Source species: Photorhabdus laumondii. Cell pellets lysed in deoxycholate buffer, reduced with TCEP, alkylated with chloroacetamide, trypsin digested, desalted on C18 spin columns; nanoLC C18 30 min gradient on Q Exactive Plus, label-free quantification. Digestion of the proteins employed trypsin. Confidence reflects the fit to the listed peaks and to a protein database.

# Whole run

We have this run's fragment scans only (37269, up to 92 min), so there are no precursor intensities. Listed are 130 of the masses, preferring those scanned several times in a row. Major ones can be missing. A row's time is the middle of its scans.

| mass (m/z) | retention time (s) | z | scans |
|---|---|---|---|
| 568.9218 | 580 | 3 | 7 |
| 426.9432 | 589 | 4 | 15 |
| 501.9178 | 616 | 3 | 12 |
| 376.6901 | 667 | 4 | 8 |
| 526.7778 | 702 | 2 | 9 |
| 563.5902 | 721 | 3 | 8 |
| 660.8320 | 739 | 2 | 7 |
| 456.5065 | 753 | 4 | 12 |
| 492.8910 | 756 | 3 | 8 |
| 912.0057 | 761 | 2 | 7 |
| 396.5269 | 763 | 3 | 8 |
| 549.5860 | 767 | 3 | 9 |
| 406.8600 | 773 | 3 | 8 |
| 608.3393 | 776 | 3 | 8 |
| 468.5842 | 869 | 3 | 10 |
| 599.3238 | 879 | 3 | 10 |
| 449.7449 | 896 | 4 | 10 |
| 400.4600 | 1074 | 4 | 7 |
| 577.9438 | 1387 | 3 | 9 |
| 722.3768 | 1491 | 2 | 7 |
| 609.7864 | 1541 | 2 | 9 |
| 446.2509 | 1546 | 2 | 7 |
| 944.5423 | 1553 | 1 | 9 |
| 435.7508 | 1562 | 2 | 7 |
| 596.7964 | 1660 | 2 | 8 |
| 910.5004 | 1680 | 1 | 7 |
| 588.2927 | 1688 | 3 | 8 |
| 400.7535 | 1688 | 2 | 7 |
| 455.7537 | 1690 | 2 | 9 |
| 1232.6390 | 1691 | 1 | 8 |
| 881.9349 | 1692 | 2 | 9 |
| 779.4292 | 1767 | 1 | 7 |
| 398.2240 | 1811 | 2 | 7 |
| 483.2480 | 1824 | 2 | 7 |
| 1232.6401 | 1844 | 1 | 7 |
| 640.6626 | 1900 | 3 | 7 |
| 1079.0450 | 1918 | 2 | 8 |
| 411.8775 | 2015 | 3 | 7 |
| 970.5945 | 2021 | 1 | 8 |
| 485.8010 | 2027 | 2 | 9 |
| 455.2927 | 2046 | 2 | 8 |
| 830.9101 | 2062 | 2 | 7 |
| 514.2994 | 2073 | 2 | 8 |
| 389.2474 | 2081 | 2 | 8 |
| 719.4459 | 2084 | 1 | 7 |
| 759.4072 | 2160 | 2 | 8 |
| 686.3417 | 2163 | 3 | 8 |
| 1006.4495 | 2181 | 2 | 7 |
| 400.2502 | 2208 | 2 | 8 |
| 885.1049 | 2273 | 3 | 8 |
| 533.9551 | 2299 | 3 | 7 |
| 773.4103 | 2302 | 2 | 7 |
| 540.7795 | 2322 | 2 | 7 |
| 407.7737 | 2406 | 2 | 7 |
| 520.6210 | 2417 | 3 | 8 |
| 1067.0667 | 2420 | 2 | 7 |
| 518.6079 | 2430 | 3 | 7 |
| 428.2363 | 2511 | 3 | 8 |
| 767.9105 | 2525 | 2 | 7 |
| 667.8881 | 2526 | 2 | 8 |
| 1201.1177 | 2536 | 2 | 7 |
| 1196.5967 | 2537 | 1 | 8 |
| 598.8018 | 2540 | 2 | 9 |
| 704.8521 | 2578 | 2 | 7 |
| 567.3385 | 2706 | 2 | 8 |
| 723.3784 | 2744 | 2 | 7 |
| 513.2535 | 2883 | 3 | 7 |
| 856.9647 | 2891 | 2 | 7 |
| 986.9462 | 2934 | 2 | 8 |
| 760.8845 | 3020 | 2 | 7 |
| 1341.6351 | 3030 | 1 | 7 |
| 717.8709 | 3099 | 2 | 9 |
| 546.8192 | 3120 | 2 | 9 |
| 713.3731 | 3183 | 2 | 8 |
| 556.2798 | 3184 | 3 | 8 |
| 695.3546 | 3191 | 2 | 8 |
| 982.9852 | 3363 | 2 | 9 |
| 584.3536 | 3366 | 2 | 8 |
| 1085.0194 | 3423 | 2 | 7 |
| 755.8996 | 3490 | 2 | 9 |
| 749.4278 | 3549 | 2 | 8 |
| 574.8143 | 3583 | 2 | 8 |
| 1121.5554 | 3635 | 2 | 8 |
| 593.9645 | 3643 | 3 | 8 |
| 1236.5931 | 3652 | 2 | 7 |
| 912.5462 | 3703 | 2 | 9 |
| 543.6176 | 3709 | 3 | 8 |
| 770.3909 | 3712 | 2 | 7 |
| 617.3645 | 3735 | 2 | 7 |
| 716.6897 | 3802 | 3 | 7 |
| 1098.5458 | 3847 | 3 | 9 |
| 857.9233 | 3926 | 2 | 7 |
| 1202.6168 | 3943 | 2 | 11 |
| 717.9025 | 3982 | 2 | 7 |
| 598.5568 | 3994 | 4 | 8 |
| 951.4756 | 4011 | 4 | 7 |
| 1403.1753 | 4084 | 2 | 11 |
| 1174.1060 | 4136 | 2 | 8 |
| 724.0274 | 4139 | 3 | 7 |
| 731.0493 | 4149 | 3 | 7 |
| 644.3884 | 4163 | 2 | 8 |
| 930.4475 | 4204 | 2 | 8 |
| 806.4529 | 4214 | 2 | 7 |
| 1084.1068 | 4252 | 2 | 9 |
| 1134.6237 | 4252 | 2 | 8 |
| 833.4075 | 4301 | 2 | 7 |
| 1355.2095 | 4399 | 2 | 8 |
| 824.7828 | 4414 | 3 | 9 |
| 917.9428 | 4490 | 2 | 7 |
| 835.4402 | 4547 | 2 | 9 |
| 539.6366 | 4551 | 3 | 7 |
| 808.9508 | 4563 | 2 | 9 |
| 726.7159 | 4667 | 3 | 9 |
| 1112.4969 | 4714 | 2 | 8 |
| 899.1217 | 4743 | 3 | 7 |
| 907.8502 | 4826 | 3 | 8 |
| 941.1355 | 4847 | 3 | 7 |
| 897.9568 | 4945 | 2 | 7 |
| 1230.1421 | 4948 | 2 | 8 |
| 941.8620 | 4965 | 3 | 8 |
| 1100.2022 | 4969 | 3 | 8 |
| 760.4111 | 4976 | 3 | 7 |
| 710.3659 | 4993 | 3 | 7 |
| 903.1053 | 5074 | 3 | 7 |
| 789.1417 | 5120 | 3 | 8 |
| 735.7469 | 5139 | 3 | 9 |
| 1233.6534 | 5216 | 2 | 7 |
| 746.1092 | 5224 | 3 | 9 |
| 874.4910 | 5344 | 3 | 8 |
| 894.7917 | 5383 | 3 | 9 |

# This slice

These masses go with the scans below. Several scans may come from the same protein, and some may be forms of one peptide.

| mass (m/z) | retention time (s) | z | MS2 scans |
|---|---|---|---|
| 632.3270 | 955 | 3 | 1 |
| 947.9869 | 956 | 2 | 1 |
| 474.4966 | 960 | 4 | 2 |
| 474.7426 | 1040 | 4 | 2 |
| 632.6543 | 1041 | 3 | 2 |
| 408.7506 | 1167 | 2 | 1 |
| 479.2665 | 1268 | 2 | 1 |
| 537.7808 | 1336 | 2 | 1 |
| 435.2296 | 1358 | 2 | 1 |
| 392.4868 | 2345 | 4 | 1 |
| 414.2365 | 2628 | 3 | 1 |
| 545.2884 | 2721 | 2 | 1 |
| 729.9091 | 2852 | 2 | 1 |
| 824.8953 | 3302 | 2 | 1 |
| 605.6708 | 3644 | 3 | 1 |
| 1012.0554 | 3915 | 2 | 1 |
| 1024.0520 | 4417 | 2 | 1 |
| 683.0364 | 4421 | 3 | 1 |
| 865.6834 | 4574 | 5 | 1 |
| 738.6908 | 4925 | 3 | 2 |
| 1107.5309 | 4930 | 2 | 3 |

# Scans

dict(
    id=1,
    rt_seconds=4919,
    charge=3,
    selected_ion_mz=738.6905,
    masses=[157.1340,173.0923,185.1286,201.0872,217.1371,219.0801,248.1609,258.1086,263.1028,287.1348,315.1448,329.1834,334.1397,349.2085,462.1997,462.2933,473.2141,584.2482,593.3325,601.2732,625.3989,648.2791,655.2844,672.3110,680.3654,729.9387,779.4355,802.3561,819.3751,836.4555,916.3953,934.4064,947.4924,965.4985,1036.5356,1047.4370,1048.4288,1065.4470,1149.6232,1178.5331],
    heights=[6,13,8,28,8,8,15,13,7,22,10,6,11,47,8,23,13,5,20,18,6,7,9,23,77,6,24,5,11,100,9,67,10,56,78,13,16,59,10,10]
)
Candidates:
1. TGQWQAFDMIAEGVSMITTK [near certain, 99%]
Source protein: Phospholipid-binding protein MlaC (mlaC, A0A6L9JIJ1)
Fragment ions: 157.1340 int(IA-CO) | 173.0923 int(AE-CO) | 185.1286 int(IA) | 201.0872 int(AE) | 219.0801 int(SM) | 248.1609 y2 | 258.1086 int(AEG) | 263.1028 int(FD) | 287.1348 b3 | 315.1448 int(QW) | 334.1397 int(AFD) | 349.2085 y3 | 462.1997 int(QAFD) | 462.2933 y4 | 473.2141 b4 | 584.2482 b5-NH3 | 593.3325 y5 | 601.2732 b5 | 655.2844 b6-NH3 | 672.3110 b6 | 680.3654 y6 | 779.4355 y7 | 802.3561 b7-NH3 | 819.3751 b7 | 836.4555 y8 | 916.3953 b8-H2O | 934.4064 b8 | 947.4924 y9-H2O | 965.4985 y9 | 1036.5356 y10 | 1047.4370 b9-H2O | 1048.4288 b9-NH3 | 1065.4470 b9 | 1149.6232 y11 | 1178.5331 b10

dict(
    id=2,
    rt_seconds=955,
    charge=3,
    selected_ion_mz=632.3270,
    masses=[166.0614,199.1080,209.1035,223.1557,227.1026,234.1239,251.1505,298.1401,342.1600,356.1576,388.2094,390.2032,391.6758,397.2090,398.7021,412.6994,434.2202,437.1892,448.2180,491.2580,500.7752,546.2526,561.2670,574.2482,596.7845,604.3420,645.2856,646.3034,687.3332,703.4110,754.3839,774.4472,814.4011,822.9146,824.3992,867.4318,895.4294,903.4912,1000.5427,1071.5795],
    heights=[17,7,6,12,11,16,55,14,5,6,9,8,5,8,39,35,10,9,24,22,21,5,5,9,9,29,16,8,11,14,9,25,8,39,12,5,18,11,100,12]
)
Candidates:
1. LHHANNHAPEAVITGASR [near certain, 99%]
Source protein: Tol-Pal system protein TolQ (tolQ, A0A6L9JEY7)
Fragment ions: 199.1080 int(PE-CO) | 209.1035 int(HA) | 223.1557 a2 | 227.1026 int(PE) | 251.1505 b2 | 298.1401 int(APE) | 388.2094 b3 | 397.2090 int(PEAV) | 412.6994 b7²⁺ | 437.1892 int(HANN) | 448.2180 b8²⁺ | 491.2580 y5 | 500.7752 y10²⁺ | 561.2670 b10²⁺ | 596.7845 b11²⁺ | 604.3420 y6 | 687.3332 b6 | 703.4110 y7 | 754.3839 y15²⁺ | 774.4472 y8 | 814.4011 y16-NH3²⁺ | 822.9146 y16²⁺ | 824.3992 b7 | 867.4318 a8 | 895.4294 b8 | 903.4912 y9 | 1000.5427 y10 | 1071.5795 y11

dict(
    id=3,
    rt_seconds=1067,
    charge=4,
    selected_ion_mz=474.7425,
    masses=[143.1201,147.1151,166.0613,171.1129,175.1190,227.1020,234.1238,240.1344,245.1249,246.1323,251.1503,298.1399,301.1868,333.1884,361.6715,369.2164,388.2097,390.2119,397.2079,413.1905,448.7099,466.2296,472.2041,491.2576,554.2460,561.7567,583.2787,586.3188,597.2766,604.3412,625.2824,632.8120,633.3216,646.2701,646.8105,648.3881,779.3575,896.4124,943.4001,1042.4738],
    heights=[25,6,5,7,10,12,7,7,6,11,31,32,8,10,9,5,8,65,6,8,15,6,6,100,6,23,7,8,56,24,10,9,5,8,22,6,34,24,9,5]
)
Relative to scan 2, this peptide measures about 0.98 Da heavier. Recurring here: that scan's b2, b3, y5 and y6. Shifted by that mass, divided by the ion's charge: scan 2's b7²⁺ to 413.1905, b8 to 896.4124, b8²⁺ to 448.7099, b10²⁺ to 561.7567, b11²⁺ to 597.2766.
Candidates:
1. LHHAN(deam)NHAPEAVITGASR [toss-up, 50%]
2. LHHANN(deam)HAPEAVITGASR [toss-up, 45%]
Same sequence; the site is what is uncertain.
Source protein: Tol-Pal system protein TolQ (tolQ, A0A6L9JEY7)
Fragment ions (first sequence): 143.1201 int(AV-CO) | 171.1129 int(AV) | 175.1190 y1 | 227.1020 int(PE) | 245.1249 y2-NH3 | 246.1323 y5²⁺ | 251.1503 b2 | 298.1399 int(APE) | 333.1884 y3 | 388.2097 b3 | 390.2119 y4 | 397.2079 int(PEAV) | 413.1905 b7²⁺ | 448.7099 b8²⁺ | 491.2576 y5 | 561.7567 b10²⁺ | 597.2766 b11²⁺ | 604.3412 y6 | 646.8105 b12²⁺ | 896.4124 b8

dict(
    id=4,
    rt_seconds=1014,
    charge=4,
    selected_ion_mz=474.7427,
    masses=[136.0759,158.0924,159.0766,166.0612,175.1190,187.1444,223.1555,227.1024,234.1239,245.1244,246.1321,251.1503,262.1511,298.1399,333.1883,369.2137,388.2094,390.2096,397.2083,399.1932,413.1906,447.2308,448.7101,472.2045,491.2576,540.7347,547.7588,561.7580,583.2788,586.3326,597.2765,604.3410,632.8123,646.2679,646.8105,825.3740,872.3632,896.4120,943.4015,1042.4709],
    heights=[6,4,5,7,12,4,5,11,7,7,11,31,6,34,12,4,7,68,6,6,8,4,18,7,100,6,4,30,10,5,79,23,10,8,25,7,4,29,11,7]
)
Compared with scan 2, this peptide measures about 0.98 Da heavier. Shared peaks include scan 2's b2, b3, y5 and y6. Moved by the same mass, divided by the ion's charge: that scan's b7 to 825.3740, b7²⁺ to 413.1906, b8 to 896.4120, b8²⁺ to 448.7101, b10²⁺ to 561.7580.
Candidates:
1. LHHAN(deam)NHAPEAVITGASR [toss-up, 50%]
2. LHHANN(deam)HAPEAVITGASR [toss-up, 45%]
Same sequence; the site is what is uncertain.
Source protein: Tol-Pal system protein TolQ (tolQ, A0A6L9JEY7)
Fragment ions (first sequence): 158.0924 y1-NH3 | 159.0766 int(TG) | 175.1190 y1 | 223.1555 a2 | 227.1024 int(PE) | 245.1244 y2-NH3 | 246.1321 y5²⁺ | 251.1503 b2 | 262.1511 y2 | 298.1399 int(APE) | 333.1883 y3 | 388.2094 b3 | 390.2096 y4 | 397.2083 int(PEAV) | 413.1906 b7²⁺ | 448.7101 b8²⁺ | 491.2576 y5 | 561.7580 b10²⁺ | 586.3326 y6-H2O | 597.2765 b11²⁺ | 604.3410 y6 | 646.8105 b12²⁺ | 825.3740 b7 | 896.4120 b8

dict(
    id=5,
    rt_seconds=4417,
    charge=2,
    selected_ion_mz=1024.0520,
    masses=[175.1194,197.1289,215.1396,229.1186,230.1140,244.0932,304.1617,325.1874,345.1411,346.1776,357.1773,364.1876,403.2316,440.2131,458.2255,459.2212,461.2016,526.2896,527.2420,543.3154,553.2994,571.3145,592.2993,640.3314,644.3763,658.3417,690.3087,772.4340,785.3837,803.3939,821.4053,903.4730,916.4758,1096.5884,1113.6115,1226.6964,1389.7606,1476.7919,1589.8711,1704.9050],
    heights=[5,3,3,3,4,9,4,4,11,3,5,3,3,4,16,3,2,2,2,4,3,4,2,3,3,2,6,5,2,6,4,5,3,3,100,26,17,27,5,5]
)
Candidates:
1. LTQDLSYLPLMQQLVER [near certain, 99%]
Source protein: Flavodoxin/ferredoxin--NADP reductase (GPY51_06860, A0A6L9JHE2)
Fragment ions: 175.1194 y1 | 197.1289 b2-H2O | 215.1396 b2 | 229.1186 int(DL) | 230.1140 int(TQ) | 244.0932 int(QD) | 304.1617 y2 | 325.1874 b3-H2O | 345.1411 int(TQD) | 346.1776 int(LSY-H2O) | 357.1773 int(QDL) | 364.1876 int(LSY) | 403.2316 y3 | 440.2131 b4-H2O | 458.2255 b4 | 459.2212 b4+i | 543.3154 a5 | 553.2994 b5-H2O | 571.3145 b5 | 640.3314 b6-H2O | 644.3763 y5 | 658.3417 b6 | 772.4340 y6 | 803.3939 b7-H2O | 821.4053 b7 | 903.4730 y7 | 916.4758 b8-H2O | 1096.5884 y9-NH3 | 1113.6115 y9 | 1226.6964 y10 | 1389.7606 y11 | 1476.7919 y12 | 1589.8711 y13 | 1704.9050 y14

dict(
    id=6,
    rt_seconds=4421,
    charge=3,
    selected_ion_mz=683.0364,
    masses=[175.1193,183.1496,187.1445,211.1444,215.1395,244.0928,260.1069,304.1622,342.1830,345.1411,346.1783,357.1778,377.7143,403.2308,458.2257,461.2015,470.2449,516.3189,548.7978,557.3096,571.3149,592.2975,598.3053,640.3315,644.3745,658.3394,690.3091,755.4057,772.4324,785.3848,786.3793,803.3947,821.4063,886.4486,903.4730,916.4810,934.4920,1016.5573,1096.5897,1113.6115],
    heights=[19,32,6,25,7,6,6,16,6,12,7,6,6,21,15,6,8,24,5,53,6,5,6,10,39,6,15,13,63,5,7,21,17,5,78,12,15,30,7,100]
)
Same neutral mass as scan 5, in a different charge state and at about the same time. The peaks in common include that scan's b7, y1, y2, y3, y5, y6, y7 and y9.
Candidates:
1. LTQDLSYLPLMQQLVER [near certain, 99%]
Source protein: Flavodoxin/ferredoxin--NADP reductase (GPY51_06860, A0A6L9JHE2)
Fragment ions: 175.1193 y1 | 183.1496 int(LP-CO) | 187.1445 a2 | 211.1444 int(LP) | 215.1395 b2 | 244.0928 int(QD) | 260.1069 int(MQ) | 304.1622 y2 | 342.1830 int(PLM) | 345.1411 int(TQD) | 357.1778 int(QDL) | 377.7143 y6-H2O²⁺ | 403.2308 y3 | 458.2257 b4 | 470.2449 int(PLMQ) | 516.3189 y4 | 548.7978 y9-NH3²⁺ | 557.3096 y9²⁺ | 571.3149 b5 | 598.3053 int(PLMQQ) | 640.3315 b6-H2O | 644.3745 y5 | 658.3394 b6 | 755.4057 y6-NH3 | 772.4324 y6 | 803.3947 b7-H2O | 821.4063 b7 | 886.4486 y7-NH3 | 903.4730 y7 | 916.4810 b8-H2O | 934.4920 b8 | 1016.5573 y8 | 1096.5897 y9-NH3 | 1113.6115 y9

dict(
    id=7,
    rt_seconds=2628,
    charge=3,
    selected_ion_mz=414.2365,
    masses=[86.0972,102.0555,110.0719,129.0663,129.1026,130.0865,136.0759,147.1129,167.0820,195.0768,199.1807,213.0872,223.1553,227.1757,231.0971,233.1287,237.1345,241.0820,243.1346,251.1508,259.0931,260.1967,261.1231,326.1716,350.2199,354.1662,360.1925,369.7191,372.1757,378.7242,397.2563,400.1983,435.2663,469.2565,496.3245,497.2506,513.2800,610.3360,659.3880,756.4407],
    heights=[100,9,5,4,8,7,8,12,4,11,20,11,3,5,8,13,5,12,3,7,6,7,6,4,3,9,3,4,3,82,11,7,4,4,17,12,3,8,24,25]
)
Candidates:
1. EELLPYVHIK [near certain, 99%]
Source protein: Phospholipid-binding protein MlaC (mlaC, A0A6L9JIJ1)
Fragment ions: 86.0972 imm(L/I) | 102.0555 a1 | 110.0719 imm(H) | 129.1026 y1-H2O | 130.0865 y1-NH3 | 136.0759 imm(Y) | 147.1129 y1 | 199.1807 int(LL-CO) | 223.1553 int(HI-CO) | 227.1757 int(LL) | 231.0971 a2 | 233.1287 int(PY-CO) | 237.1345 int(VH) | 241.0820 b2-H2O | 243.1346 int(EL) | 251.1508 int(HI) | 259.0931 b2 | 260.1967 y2 | 261.1231 int(PY) | 350.2199 int(VHI) | 354.1662 b3-H2O | 360.1925 int(PYV) | 372.1757 b3 | 378.7242 y6²⁺ | 397.2563 y3 | 400.1983 int(YVH) | 435.2663 y7²⁺ | 496.3245 y4 | 497.2506 int(PYVH) | 513.2800 int(YVHI) | 610.3360 int(PYVHI) | 659.3880 y5 | 756.4407 y6

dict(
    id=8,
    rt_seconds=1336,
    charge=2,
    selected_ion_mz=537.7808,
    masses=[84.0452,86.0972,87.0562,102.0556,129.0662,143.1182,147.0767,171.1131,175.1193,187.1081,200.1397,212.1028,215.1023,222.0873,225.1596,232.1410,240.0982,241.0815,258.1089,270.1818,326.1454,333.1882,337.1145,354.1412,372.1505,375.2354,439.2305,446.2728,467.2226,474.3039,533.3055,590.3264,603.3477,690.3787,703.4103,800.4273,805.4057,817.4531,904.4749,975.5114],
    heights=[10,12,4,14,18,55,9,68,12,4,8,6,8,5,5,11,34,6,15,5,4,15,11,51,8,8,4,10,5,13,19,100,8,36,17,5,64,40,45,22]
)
Candidates:
1. EQNLGSLTGR [near certain, 99%]
Source protein: Flavodoxin/ferredoxin--NADP reductase (GPY51_06860, A0A6L9JHE2)
Fragment ions: 84.0452 imm(E-H2O) | 86.0972 imm(L/I) | 87.0562 imm(N) | 102.0556 a1 | 175.1193 y1 | 232.1410 y2 | 240.0982 b2-H2O | 241.0815 b2-NH3 | 258.1089 b2 | 333.1882 y3 | 354.1412 b3-H2O | 372.1505 b3 | 446.2728 y4 | 467.2226 b4-H2O | 533.3055 y5 | 590.3264 y6 | 703.4103 y7 | 800.4273 y8-NH3 | 817.4531 y8
Probably mixed in: VAVDSEVTVR (2+), giving 171.1131 b2 | 270.1818 b3 | 375.2354 y3 | 474.3039 y4 | 603.3477 y5 | 690.3787 y6 | 805.4057 y7 | 904.4749 y8 | 975.5114 y9

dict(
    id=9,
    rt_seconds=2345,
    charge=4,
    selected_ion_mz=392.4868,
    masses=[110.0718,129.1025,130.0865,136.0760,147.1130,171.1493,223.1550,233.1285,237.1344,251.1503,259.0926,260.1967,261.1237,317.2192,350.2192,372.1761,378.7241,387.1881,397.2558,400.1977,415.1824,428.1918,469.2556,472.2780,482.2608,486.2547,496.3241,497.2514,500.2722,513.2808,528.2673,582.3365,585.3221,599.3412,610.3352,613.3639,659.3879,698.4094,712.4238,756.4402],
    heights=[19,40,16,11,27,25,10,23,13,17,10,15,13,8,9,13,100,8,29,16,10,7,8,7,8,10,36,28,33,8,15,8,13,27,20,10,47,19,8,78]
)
Compared with scan 7, the neutral mass is about 326.23 Da heavier. Recurring here: scan 7's y1, y2, y3, y4, y5, y6 and y6²⁺. Moved by the same mass: scan 7's b2 to 585.3221 (b5 here), b3 to 698.4094 (b6 here).
Candidates:
1. VVKEELLPYVHIK [near certain, 99%]
Source protein: Phospholipid-binding protein MlaC (mlaC, A0A6L9JIJ1)
Fragment ions: 110.0718 imm(H) | 129.1025 y1-H2O | 130.0865 y1-NH3 | 136.0760 imm(Y) | 147.1130 y1 | 171.1493 a2 | 223.1550 int(HI-CO) | 233.1285 int(PY-CO) | 237.1344 int(VH) | 251.1503 int(HI) | 259.0926 int(EE) | 260.1967 y2 | 261.1237 int(PY) | 350.2192 int(VHI) | 372.1761 int(EEL) | 378.7241 y6²⁺ | 387.1881 int(KEE) | 397.2558 y3 | 400.1977 int(YVH) | 486.2547 int(VKEE) | 496.3241 y4 | 497.2514 int(PYVH) | 500.2722 int(KEEL) | 513.2808 int(YVHI) | 585.3221 b5 | 610.3352 int(PYVHI) | 659.3879 y5 | 698.4094 b6 | 756.4402 y6

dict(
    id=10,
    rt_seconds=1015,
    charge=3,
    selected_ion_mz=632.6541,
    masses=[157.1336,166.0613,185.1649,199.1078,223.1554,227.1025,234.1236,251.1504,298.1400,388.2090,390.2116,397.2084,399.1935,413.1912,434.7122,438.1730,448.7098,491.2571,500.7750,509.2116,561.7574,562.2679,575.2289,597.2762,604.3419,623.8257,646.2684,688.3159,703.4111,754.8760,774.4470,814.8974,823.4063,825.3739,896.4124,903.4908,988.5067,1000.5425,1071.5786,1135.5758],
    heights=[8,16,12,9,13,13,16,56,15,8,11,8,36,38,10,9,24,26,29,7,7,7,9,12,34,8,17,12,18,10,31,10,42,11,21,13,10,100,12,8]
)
Relative to scan 2, the neutral mass is about 0.98 Da heavier. The peaks in common include scan 2's y5, y6, y7, y8, y9, y10, y10²⁺ and y11. Shifted by that mass, divided by the ion's charge: that scan's b6 to 688.3159, b7 to 825.3739, b7²⁺ to 413.1912, b8 to 896.4124, b8²⁺ to 448.7098.
Candidates:
1. LHHAN(deam)NHAPEAVITGASR [toss-up, 55%]
2. LHHANN(deam)HAPEAVITGASR [toss-up, 45%]
Same sequence; the site is what is uncertain.
Source protein: Tol-Pal system protein TolQ (tolQ, A0A6L9JEY7)
Fragment ions (first sequence): 199.1078 int(PE-CO) | 223.1554 a2 | 227.1025 int(PE) | 251.1504 b2 | 298.1400 int(APE) | 388.2090 b3 | 390.2116 y4 | 397.2084 int(PEAV) | 413.1912 b7²⁺ | 438.1730 int(HAN(deam)N) | 448.7098 b8²⁺ | 491.2571 y5 | 500.7750 y10²⁺ | 561.7574 b10²⁺ | 562.2679 b10²⁺+i | 597.2762 b11²⁺ | 604.3419 y6 | 688.3159 b6 | 703.4111 y7 | 754.8760 y15²⁺ | 774.4470 y8 | 814.8974 y16-NH3²⁺ | 823.4063 y16²⁺ | 825.3739 b7 | 896.4124 b8 | 903.4908 y9 | 1000.5425 y10 | 1071.5786 y11

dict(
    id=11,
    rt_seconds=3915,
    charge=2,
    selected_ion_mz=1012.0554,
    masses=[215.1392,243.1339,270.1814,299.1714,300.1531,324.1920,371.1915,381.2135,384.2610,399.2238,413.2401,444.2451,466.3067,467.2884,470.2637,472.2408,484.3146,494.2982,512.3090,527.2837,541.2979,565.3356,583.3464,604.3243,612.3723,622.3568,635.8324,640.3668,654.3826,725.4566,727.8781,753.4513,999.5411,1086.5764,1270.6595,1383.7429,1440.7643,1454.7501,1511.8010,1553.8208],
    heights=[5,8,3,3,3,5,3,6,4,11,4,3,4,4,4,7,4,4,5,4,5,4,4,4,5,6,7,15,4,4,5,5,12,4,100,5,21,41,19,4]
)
Candidates:
1. ELVGIAGLPSSPQGINLMAR [very likely, 90%]
Source protein: Putative DNA-binding transcriptional regulator (GPY51_13435, A0A6L9JLY9)
Fragment ions: 215.1392 a2 | 243.1339 b2 | 270.1814 int(LVG) | 299.1714 int(QGI) | 324.1920 b3-H2O | 381.2135 b4-H2O | 399.2238 b4 | 484.3146 a5 | 494.2982 b5-H2O | 512.3090 b5 | 565.3356 b6-H2O | 583.3464 b6 | 604.3243 y5 | 612.3723 a7 | 622.3568 b7-H2O | 635.8324 y12²⁺ | 640.3668 b7 | 725.4566 a8 | 753.4513 b8 | 999.5411 y9 | 1086.5764 y10 | 1270.6595 y12 | 1383.7429 y13 | 1440.7643 y14 | 1511.8010 y15

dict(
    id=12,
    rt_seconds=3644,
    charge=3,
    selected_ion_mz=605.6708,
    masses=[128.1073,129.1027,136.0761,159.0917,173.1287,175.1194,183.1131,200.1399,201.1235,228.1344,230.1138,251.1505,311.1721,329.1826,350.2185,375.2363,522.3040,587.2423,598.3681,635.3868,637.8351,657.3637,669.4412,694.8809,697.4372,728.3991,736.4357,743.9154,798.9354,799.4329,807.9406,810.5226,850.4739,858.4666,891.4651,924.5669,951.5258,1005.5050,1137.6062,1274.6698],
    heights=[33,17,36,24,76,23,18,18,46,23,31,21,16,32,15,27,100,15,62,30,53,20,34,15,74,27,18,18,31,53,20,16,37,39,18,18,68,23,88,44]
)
Candidates:
1. VTQVIHWTNTLFSIR [near certain, 99%]
Source protein: Flavodoxin/ferredoxin--NADP reductase (GPY51_06860, A0A6L9JHE2)
Fragment ions: 159.0917 imm(W) | 173.1287 a2 | 175.1194 y1 | 183.1131 b2-H2O | 200.1399 int(QV-CO) | 201.1235 b2 | 228.1344 int(QV) | 230.1138 int(TQ) | 251.1505 int(IH) | 311.1721 b3-H2O | 329.1826 b3 | 350.2185 int(VIH) | 375.2363 y3 | 522.3040 y4 | 635.3868 y5 | 637.8351 y10²⁺ | 736.4357 y6 | 743.9154 y12²⁺ | 798.9354 y13-H2O²⁺ | 799.4329 y13-NH3²⁺ | 807.9406 y13²⁺ | 850.4739 y7 | 858.4666 y14²⁺ | 951.5258 y8 | 1137.6062 y9 | 1274.6698 y10

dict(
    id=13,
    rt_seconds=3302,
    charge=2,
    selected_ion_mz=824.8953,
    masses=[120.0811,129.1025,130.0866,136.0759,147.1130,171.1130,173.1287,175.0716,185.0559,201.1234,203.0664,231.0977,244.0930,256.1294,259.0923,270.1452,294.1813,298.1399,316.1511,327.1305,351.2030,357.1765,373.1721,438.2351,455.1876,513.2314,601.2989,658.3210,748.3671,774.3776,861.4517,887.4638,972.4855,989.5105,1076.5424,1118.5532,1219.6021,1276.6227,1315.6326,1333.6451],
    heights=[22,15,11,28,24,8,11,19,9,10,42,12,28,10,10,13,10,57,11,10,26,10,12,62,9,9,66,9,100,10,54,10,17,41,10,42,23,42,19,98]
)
Candidates:
1. DSLGGTEQIFYSGFK [near certain, 99%]
Source protein: Tol-Pal system protein TolQ (tolQ, A0A6L9JEY7)
Fragment ions: 120.0811 imm(F) | 129.1025 y1-H2O | 130.0866 y1-NH3 | 136.0759 imm(Y) | 147.1130 y1 | 171.1130 int(LG) | 173.1287 int(SL-CO) | 175.0716 a2 | 185.0559 b2-H2O | 201.1234 int(SL) | 203.0664 b2 | 231.0977 int(TE) | 294.1813 y2 | 298.1399 b3-H2O | 316.1511 b3 | 351.2030 y3 | 373.1721 b4 | 438.2351 y4 | 455.1876 int(FYSG) | 513.2314 b6-H2O | 601.2989 y5 | 658.3210 y12-H2O²⁺ | 748.3671 y6 | 861.4517 y7 | 972.4855 y8-NH3 | 989.5105 y8 | 1118.5532 y9 | 1219.6021 y10 | 1276.6227 y11 | 1315.6326 y12-H2O | 1333.6451 y12

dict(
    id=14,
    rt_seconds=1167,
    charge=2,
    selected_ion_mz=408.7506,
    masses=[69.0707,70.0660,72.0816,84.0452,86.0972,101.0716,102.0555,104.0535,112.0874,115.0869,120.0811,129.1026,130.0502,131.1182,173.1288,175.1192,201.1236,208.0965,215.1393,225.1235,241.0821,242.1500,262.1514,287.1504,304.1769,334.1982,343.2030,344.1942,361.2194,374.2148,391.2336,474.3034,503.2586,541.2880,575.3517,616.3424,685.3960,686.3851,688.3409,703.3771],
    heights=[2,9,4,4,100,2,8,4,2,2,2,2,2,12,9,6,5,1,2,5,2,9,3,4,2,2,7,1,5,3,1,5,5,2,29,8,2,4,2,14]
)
Candidates:
1. IQTIVSR [near certain, 99%]
Source protein: Flavodoxin/ferredoxin--NADP reductase (GPY51_06860, A0A6L9JHE2)
Fragment ions: 72.0816 imm(V) | 84.0452 imm(Q-NH3) | 86.0972 imm(L/I) | 101.0716 imm(Q) | 112.0874 imm(R-NH3) | 175.1192 y1 | 215.1393 int(TI) | 225.1235 b2-NH3 | 242.1500 b2 | 262.1514 y2 | 343.2030 int(QTI) | 344.1942 y3-NH3 | 361.2194 y3 | 474.3034 y4 | 575.3517 y5 | 685.3960 y6-H2O | 686.3851 y6-NH3

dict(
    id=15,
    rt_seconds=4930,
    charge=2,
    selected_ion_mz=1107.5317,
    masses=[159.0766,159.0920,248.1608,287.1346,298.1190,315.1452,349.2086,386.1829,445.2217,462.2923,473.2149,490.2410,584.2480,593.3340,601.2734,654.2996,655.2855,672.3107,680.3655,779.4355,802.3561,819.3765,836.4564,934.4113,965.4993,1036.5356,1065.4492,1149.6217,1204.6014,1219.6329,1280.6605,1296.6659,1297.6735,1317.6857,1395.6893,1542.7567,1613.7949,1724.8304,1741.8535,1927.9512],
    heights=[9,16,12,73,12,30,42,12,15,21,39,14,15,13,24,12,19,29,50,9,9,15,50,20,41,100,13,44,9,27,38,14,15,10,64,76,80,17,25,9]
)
The same neutral mass as scan 1, in a different charge state and at about the same time. Shared peaks include that scan's y4, y5, y6, y7, y8, y9, y10 and y11.
Candidates:
1. TGQWQAFDMIAEGVSMITTK [near certain, 99%]
Source protein: Phospholipid-binding protein MlaC (mlaC, A0A6L9JIJ1)
Fragment ions: 159.0766 b2 | 159.0920 imm(W) | 248.1608 y2 | 287.1346 b3 | 315.1452 int(QW) | 349.2086 y3 | 386.1829 int(WQA) | 445.2217 a4 | 462.2923 y4 | 473.2149 b4 | 584.2480 b5-NH3 | 593.3340 y5 | 601.2734 b5 | 654.2996 b6-H2O | 655.2855 b6-NH3 | 672.3107 b6 | 680.3655 y6 | 779.4355 y7 | 802.3561 b7-NH3 | 819.3765 b7 | 836.4564 y8 | 934.4113 b8 | 965.4993 y9 | 1036.5356 y10 | 1065.4492 b9 | 1149.6217 y11 | 1280.6605 y12 | 1395.6893 y13 | 1542.7567 y14 | 1613.7949 y15 | 1724.8304 y16-NH3 | 1741.8535 y16

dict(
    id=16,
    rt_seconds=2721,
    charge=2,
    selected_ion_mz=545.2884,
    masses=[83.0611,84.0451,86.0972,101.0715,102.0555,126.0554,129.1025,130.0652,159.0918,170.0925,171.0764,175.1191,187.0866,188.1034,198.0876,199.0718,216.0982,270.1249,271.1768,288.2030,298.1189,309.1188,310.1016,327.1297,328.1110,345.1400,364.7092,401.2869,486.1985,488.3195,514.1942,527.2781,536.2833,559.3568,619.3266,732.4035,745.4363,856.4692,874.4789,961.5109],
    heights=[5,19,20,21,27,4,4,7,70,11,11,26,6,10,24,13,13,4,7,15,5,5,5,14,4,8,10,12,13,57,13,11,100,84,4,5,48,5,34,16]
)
Candidates:
1. QSEWASILR [near certain, 99%]
Source protein: Phospholipid-binding protein MlaC (mlaC, A0A6L9JIJ1)
Fragment ions: 84.0451 imm(E-H2O) | 86.0972 imm(L/I) | 101.0715 a1 | 102.0555 imm(E) | 159.0918 imm(W) | 175.1191 y1 | 188.1034 a2 | 198.0876 b2-H2O | 199.0718 b2-NH3 | 216.0982 b2 | 271.1768 y2-NH3 | 288.2030 y2 | 327.1297 b3-H2O | 328.1110 b3-NH3 | 345.1400 b3 | 364.7092 y6-NH3²⁺ | 401.2869 y3 | 488.3195 y4 | 514.1942 b4-NH3 | 536.2833 p-H2O²⁺ | 559.3568 y5 | 745.4363 y6 | 856.4692 y7-H2O | 874.4789 y7 | 961.5109 y8

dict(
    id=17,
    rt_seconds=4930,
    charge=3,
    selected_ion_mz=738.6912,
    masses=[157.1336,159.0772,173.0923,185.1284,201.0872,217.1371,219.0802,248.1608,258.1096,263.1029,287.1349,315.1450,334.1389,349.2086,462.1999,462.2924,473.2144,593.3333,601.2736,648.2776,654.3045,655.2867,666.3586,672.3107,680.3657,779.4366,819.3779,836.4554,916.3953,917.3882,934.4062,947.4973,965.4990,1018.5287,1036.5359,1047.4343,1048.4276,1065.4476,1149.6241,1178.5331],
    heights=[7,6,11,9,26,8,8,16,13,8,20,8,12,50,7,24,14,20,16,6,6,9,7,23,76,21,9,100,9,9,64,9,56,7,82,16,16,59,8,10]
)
Same precursor as scan 1 and at about the same time. Shared peaks include that scan's y4, y5, y6, y7, y8, y9, y10 and y11.
Candidates:
1. TGQWQAFDMIAEGVSMITTK [near certain, 99%]
Source protein: Phospholipid-binding protein MlaC (mlaC, A0A6L9JIJ1)
Fragment ions: 157.1336 int(IA-CO) | 159.0772 b2 | 173.0923 int(AE-CO) | 185.1284 int(IA) | 201.0872 int(AE) | 219.0802 int(SM) | 248.1608 y2 | 258.1096 int(AEG) | 263.1029 int(FD) | 287.1349 b3 | 315.1450 int(QW) | 334.1389 int(AFD) | 349.2086 y3 | 462.1999 int(QAFD) | 462.2924 y4 | 473.2144 b4 | 593.3333 y5 | 601.2736 b5 | 654.3045 b6-H2O | 655.2867 b6-NH3 | 672.3107 b6 | 680.3657 y6 | 779.4366 y7 | 819.3779 b7 | 836.4554 y8 | 916.3953 b8-H2O | 917.3882 b8-NH3 | 934.4062 b8 | 965.4990 y9 | 1018.5287 y10-H2O | 1036.5359 y10 | 1047.4343 b9-H2O | 1048.4276 b9-NH3 | 1065.4476 b9 | 1149.6241 y11 | 1178.5331 b10

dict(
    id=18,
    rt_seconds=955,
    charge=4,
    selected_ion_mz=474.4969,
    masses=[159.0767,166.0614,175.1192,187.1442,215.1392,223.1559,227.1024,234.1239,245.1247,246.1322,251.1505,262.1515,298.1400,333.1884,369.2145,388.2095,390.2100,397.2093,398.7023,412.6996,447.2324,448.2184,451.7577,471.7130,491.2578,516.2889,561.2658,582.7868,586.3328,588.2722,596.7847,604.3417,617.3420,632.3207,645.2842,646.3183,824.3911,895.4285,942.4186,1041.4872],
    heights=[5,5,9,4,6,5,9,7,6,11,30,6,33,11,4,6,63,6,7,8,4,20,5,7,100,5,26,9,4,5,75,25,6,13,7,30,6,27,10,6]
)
Same neutral mass as scan 2, in a different charge state and at about the same time. The peaks in common include that scan's b7, b7²⁺, b8, b8²⁺, b10²⁺, b11²⁺, y5 and y6.
Candidates:
1. LHHANNHAPEAVITGASR [near certain, 99%]
Source protein: Tol-Pal system protein TolQ (tolQ, A0A6L9JEY7)
Fragment ions: 159.0767 int(TG) | 175.1192 y1 | 187.1442 int(IT-CO) | 215.1392 int(IT) | 223.1559 a2 | 227.1024 int(PE) | 245.1247 y2-NH3 | 246.1322 y5²⁺ | 251.1505 b2 | 262.1515 y2 | 298.1400 int(APE) | 333.1884 y3 | 388.2095 b3 | 390.2100 y4 | 397.2093 int(PEAV) | 412.6996 b7²⁺ | 448.2184 b8²⁺ | 491.2578 y5 | 561.2658 b10²⁺ | 586.3328 y6-H2O | 588.2722 b11-NH3²⁺ | 596.7847 b11²⁺ | 604.3417 y6 | 632.3207 p³⁺ | 646.3183 b12²⁺ | 824.3911 b7 | 895.4285 b8

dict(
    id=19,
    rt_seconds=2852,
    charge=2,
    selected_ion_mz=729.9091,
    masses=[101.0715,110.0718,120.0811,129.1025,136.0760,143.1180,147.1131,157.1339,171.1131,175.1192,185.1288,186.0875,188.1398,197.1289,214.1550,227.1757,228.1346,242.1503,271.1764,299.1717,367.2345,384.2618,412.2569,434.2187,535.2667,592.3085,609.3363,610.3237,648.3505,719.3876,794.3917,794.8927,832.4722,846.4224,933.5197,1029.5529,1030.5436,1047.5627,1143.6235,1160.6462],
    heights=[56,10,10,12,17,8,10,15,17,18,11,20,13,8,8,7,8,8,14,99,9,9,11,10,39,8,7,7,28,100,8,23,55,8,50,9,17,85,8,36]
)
Candidates:
1. LGQLNTIAITQMR [near certain, 99%]
Source protein: KilA-N domain-containing protein (GPY51_14090, A0A6L9JQ51)
Fragment ions: 101.0715 imm(Q) | 143.1180 a2 | 157.1339 int(IA-CO) | 171.1131 b2 | 175.1192 y1 | 185.1288 int(IA) | 186.0875 int(GQ) | 214.1550 int(QL-CO) | 228.1346 int(LN) | 242.1503 int(QL) | 271.1764 a3 | 299.1717 b3 | 384.2618 a4 | 412.2569 b4 | 434.2187 y3 | 535.2667 y4 | 609.3363 b6-H2O | 610.3237 b6-NH3 | 648.3505 y5 | 719.3876 y6 | 832.4722 y7 | 933.5197 y8 | 1029.5529 y9-H2O | 1030.5436 y9-NH3 | 1047.5627 y9 | 1143.6235 y10-NH3 | 1160.6462 y10

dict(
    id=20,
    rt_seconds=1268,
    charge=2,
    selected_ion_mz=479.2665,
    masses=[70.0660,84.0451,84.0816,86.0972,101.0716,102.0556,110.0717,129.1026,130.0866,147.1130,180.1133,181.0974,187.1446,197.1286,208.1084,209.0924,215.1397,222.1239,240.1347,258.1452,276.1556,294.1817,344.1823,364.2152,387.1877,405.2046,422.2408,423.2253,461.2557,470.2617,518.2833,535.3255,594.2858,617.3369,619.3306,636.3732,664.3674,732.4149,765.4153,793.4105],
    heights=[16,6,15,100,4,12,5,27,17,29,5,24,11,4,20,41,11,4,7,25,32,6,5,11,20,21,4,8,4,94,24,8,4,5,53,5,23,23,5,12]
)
Candidates:
1. QPITLEEK [near certain, 99%]
Source protein: Phospholipid-binding protein MlaC (mlaC, A0A6L9JIJ1)
Fragment ions: 70.0660 imm(P) | 84.0451 imm(E-H2O) | 84.0816 imm(K-NH3) | 86.0972 imm(L/I) | 101.0716 a1 | 102.0556 imm(E) | 129.1026 y1-H2O | 130.0866 y1-NH3 | 147.1130 y1 | 187.1446 int(IT-CO) | 197.1286 int(IT-H2O) | 208.1084 b2-H2O | 209.0924 b2-NH3 | 215.1397 int(IT) | 258.1452 y2-H2O | 276.1556 y2 | 344.1823 int(TLE) | 387.1877 y3-H2O | 422.2408 b4-H2O | 423.2253 b4-NH3 | 470.2617 p-H2O²⁺ | 518.2833 y4 | 535.3255 b5-H2O | 619.3306 y5 | 664.3674 b6-H2O | 732.4149 y6 | 793.4105 b7-H2O

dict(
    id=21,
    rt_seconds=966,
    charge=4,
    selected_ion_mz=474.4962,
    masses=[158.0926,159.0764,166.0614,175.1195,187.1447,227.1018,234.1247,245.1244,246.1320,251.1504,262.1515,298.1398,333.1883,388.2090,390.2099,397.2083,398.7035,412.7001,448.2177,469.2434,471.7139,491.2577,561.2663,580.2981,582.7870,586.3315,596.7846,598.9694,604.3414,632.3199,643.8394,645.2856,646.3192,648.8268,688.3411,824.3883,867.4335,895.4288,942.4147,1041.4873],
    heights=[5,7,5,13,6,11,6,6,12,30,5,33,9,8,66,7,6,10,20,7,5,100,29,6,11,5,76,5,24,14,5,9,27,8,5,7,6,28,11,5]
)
Same precursor as scan 18 and at about the same time. The peaks in common include scan 18's b12²⁺, y1, y2, y3, y4, y5, y5²⁺ and y6.
Candidates:
1. LHHANNHAPEAVITGASR [near certain, 99%]
Source protein: Tol-Pal system protein TolQ (tolQ, A0A6L9JEY7)
Fragment ions: 158.0926 y1-NH3 | 159.0764 int(TG) | 175.1195 y1 | 227.1018 int(PE) | 245.1244 y2-NH3 | 246.1320 y5²⁺ | 251.1504 b2 | 262.1515 y2 | 298.1398 int(APE) | 333.1883 y3 | 388.2090 b3 | 390.2099 y4 | 397.2083 int(PEAV) | 412.7001 b7²⁺ | 448.2177 b8²⁺ | 491.2577 y5 | 561.2663 b10²⁺ | 586.3315 y6-H2O | 596.7846 b11²⁺ | 604.3414 y6 | 632.3199 p³⁺ | 646.3192 b12²⁺ | 824.3883 b7 | 867.4335 a8 | 895.4288 b8

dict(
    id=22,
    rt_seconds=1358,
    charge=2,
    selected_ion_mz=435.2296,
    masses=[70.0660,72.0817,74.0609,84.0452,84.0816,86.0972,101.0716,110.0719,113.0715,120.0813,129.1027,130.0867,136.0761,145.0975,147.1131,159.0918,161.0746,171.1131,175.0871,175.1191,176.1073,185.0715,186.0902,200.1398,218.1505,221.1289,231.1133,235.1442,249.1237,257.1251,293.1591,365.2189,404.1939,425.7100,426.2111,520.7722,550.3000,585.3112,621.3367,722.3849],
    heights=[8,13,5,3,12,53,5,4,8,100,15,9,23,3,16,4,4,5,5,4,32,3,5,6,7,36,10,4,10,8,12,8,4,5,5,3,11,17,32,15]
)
Candidates:
1. FTAGQFAK [near certain, 99%]
Source protein: Flavodoxin/ferredoxin--NADP reductase (GPY51_06860, A0A6L9JHE2)
Fragment ions: 74.0609 imm(T) | 84.0452 imm(Q-NH3) | 84.0816 imm(K-NH3) | 101.0716 imm(Q) | 120.0813 imm(F) | 129.1027 y1-H2O | 130.0867 y1-NH3 | 147.1131 y1 | 186.0902 int(GQ) | 200.1398 y2-H2O | 218.1505 y2 | 221.1289 a2 | 231.1133 b2-H2O | 249.1237 b2 | 257.1251 int(AGQ) | 365.2189 y3 | 404.1939 int(AGQF) | 550.3000 y5 | 621.3367 y6 | 722.3849 y7

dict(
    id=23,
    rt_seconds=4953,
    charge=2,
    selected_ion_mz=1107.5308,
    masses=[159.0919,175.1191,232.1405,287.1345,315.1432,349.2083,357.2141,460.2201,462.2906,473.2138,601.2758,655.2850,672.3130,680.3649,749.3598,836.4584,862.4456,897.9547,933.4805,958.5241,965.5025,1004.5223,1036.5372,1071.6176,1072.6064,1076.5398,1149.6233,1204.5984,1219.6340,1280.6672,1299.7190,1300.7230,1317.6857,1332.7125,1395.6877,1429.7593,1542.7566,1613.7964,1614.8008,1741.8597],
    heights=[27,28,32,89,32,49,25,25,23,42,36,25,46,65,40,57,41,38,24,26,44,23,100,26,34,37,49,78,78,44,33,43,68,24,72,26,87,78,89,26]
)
The same precursor as scan 15 and at about the same time. Recurring here: that scan's y9, y10, y11, y12, y13, y14, y15 and y16.
Candidates:
1. TGQWQAFDMIAEGVSMITTK [near certain, 99%]
Source protein: Phospholipid-binding protein MlaC (mlaC, A0A6L9JIJ1)
Fragment ions: 159.0919 imm(W) | 287.1345 b3 | 315.1432 int(QW) | 349.2083 y3 | 462.2906 y4 | 473.2138 b4 | 601.2758 b5 | 655.2850 b6-NH3 | 672.3130 b6 | 680.3649 y6 | 836.4584 y8 | 965.5025 y9 | 1036.5372 y10 | 1149.6233 y11 | 1280.6672 y12 | 1395.6877 y13 | 1542.7566 y14 | 1613.7964 y15 | 1614.8008 y15+i | 1741.8597 y16

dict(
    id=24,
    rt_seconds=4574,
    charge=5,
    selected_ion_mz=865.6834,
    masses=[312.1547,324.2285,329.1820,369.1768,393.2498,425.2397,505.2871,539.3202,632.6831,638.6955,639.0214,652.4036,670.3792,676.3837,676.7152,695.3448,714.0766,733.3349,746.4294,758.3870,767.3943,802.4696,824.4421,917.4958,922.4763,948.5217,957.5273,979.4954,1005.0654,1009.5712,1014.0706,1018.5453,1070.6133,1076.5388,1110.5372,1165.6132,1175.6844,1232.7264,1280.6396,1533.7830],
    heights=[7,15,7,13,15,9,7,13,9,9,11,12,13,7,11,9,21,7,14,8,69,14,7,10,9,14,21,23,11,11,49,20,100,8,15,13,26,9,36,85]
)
Candidates: none found

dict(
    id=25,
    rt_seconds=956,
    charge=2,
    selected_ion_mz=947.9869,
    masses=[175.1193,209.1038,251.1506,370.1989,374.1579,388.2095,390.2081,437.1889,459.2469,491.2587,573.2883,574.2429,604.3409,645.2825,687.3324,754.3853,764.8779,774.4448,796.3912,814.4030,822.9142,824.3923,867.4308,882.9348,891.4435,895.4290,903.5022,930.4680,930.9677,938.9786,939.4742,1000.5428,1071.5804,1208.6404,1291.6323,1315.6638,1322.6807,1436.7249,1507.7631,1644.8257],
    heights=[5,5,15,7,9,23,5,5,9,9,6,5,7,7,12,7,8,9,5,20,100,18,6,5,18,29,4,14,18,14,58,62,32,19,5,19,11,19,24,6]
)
Same neutral mass as scan 2, at another charge and at about the same time. Shared peaks include that scan's b8, y5, y6, y8, y10, y11, y15²⁺ and y16²⁺.
Candidates:
1. LHHANNHAPEAVITGASR [near certain, 99%]
Source protein: Tol-Pal system protein TolQ (tolQ, A0A6L9JEY7)
Fragment ions: 175.1193 y1 | 209.1038 int(HA) | 251.1506 b2 | 370.1989 b3-H2O | 388.2095 b3 | 390.2081 y4 | 437.1889 int(HANN) | 459.2469 b4 | 491.2587 y5 | 573.2883 b5 | 604.3409 y6 | 687.3324 b6 | 754.3853 y15²⁺ | 774.4448 y8 | 796.3912 a7 | 814.4030 y16-NH3²⁺ | 822.9142 y16²⁺ | 824.3923 b7 | 867.4308 a8 | 882.9348 y17-NH3²⁺ | 891.4435 y17²⁺ | 895.4290 b8 | 938.9786 p-H2O²⁺ | 939.4742 p-NH3²⁺ | 1000.5428 y10 | 1071.5804 y11 | 1208.6404 y12 | 1291.6323 b12 | 1322.6807 y13 | 1436.7249 y14 | 1507.7631 y15 | 1644.8257 y16

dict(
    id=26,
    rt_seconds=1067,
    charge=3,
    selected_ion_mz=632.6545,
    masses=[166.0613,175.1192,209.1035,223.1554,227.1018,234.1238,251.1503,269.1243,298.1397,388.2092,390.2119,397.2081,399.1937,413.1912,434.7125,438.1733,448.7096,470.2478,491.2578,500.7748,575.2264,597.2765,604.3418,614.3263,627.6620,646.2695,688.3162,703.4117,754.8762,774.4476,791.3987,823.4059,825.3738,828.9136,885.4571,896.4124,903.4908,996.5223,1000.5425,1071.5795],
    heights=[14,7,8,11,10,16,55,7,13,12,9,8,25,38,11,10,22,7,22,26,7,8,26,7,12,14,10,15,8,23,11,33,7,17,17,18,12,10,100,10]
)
Compared with scan 25, the neutral mass is about 0.98 Da heavier. Shared peaks include scan 25's b3, y1, y4, y5, y6, y8, y10 and y11. Moved by the same mass, divided by the ion's charge: that scan's b6 to 688.3162, b7 to 825.3738, b8 to 896.4124, y15²⁺ to 754.8762, y16²⁺ to 823.4059.
Candidates:
1. LHHAN(deam)NHAPEAVITGASR [toss-up, 55%]
2. LHHANN(deam)HAPEAVITGASR [toss-up, 40%]
Same sequence; the site is what is uncertain.
Source protein: Tol-Pal system protein TolQ (tolQ, A0A6L9JEY7)
Fragment ions (first sequence): 175.1192 y1 | 209.1035 int(HA) | 223.1554 a2 | 227.1018 int(PE) | 251.1503 b2 | 298.1397 int(APE) | 388.2092 b3 | 390.2119 y4 | 397.2081 int(PEAV) | 413.1912 b7²⁺ | 438.1733 int(HAN(deam)N) | 448.7096 b8²⁺ | 491.2578 y5 | 500.7748 y10²⁺ | 597.2765 b11²⁺ | 604.3418 y6 | 688.3162 b6 | 703.4117 y7 | 754.8762 y15²⁺ | 774.4476 y8 | 823.4059 y16²⁺ | 825.3738 b7 | 896.4124 b8 | 903.4908 y9 | 1000.5425 y10 | 1071.5795 y11

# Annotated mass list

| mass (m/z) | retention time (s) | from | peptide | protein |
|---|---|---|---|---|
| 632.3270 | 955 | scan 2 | LHHANNHAPEAVITGASR | tolQ |
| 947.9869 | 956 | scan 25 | LHHANNHAPEAVITGASR | tolQ |
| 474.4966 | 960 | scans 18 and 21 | LHHANNHAPEAVITGASR | tolQ |
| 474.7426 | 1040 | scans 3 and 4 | LHHAN(deam)NHAPEAVITGASR (site uncertain) | tolQ |
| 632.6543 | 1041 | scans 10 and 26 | LHHAN(deam)NHAPEAVITGASR (site uncertain) | tolQ |
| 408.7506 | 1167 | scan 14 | IQTIVSR | Flavodoxin/ferredoxin--NADP reductase (A0A6L9JHE2) |
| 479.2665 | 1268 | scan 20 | QPITLEEK | mlaC |
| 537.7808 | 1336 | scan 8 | EQNLGSLTGR | Flavodoxin/ferredoxin--NADP reductase (A0A6L9JHE2) |
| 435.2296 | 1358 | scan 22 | FTAGQFAK | Flavodoxin/ferredoxin--NADP reductase (A0A6L9JHE2) |
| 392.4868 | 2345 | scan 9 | VVKEELLPYVHIK | mlaC |
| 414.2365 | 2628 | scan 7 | EELLPYVHIK | mlaC |
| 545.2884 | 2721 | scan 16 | QSEWASILR | mlaC |
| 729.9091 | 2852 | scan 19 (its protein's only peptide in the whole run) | LGQLNTIAITQMR | KilA-N domain-containing protein (A0A6L9JQ51) (rests on one peptide) |
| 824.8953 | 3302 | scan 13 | DSLGGTEQIFYSGFK | tolQ |
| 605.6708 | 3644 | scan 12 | VTQVIHWTNTLFSIR | Flavodoxin/ferredoxin--NADP reductase (A0A6L9JHE2) |
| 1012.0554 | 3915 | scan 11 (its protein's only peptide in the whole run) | ELVGIAGLPSSPQGINLMAR | Putative DNA-binding transcriptional regulator (A0A6L9JLY9) (rests on one peptide) |
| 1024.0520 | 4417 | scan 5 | LTQDLSYLPLMQQLVER | Flavodoxin/ferredoxin--NADP reductase (A0A6L9JHE2) |
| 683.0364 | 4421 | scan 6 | LTQDLSYLPLMQQLVER | Flavodoxin/ferredoxin--NADP reductase (A0A6L9JHE2) |
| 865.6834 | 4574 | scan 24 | unknown | - |
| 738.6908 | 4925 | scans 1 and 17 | TGQWQAFDMIAEGVSMITTK | mlaC |
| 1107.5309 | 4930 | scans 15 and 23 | TGQWQAFDMIAEGVSMITTK | mlaC |

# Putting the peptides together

- Scans 1, 7, 9, 15, 16, 17, 20 and 23: 5 peptides of Phospholipid-binding protein MlaC (mlaC, A0A6L9JIJ1). These scans cover residues 57-69, 156-184 and 201-208 of its 209 residues.
- Scans 2, 3, 4, 10, 13, 18, 21, 25 and 26: 2 peptides of Tol-Pal system protein TolQ (tolQ, A0A6L9JEY7). These scans cover residues 74-88 and 93-110 of its 231 residues.
- Scans 5, 6, 8, 12, 14 and 22: 5 peptides of Flavodoxin/ferredoxin--NADP reductase (GPY51_06860, A0A6L9JHE2). These scans cover residues 9-23, 31-38, 145-161 and 168-184 of its 248 residues.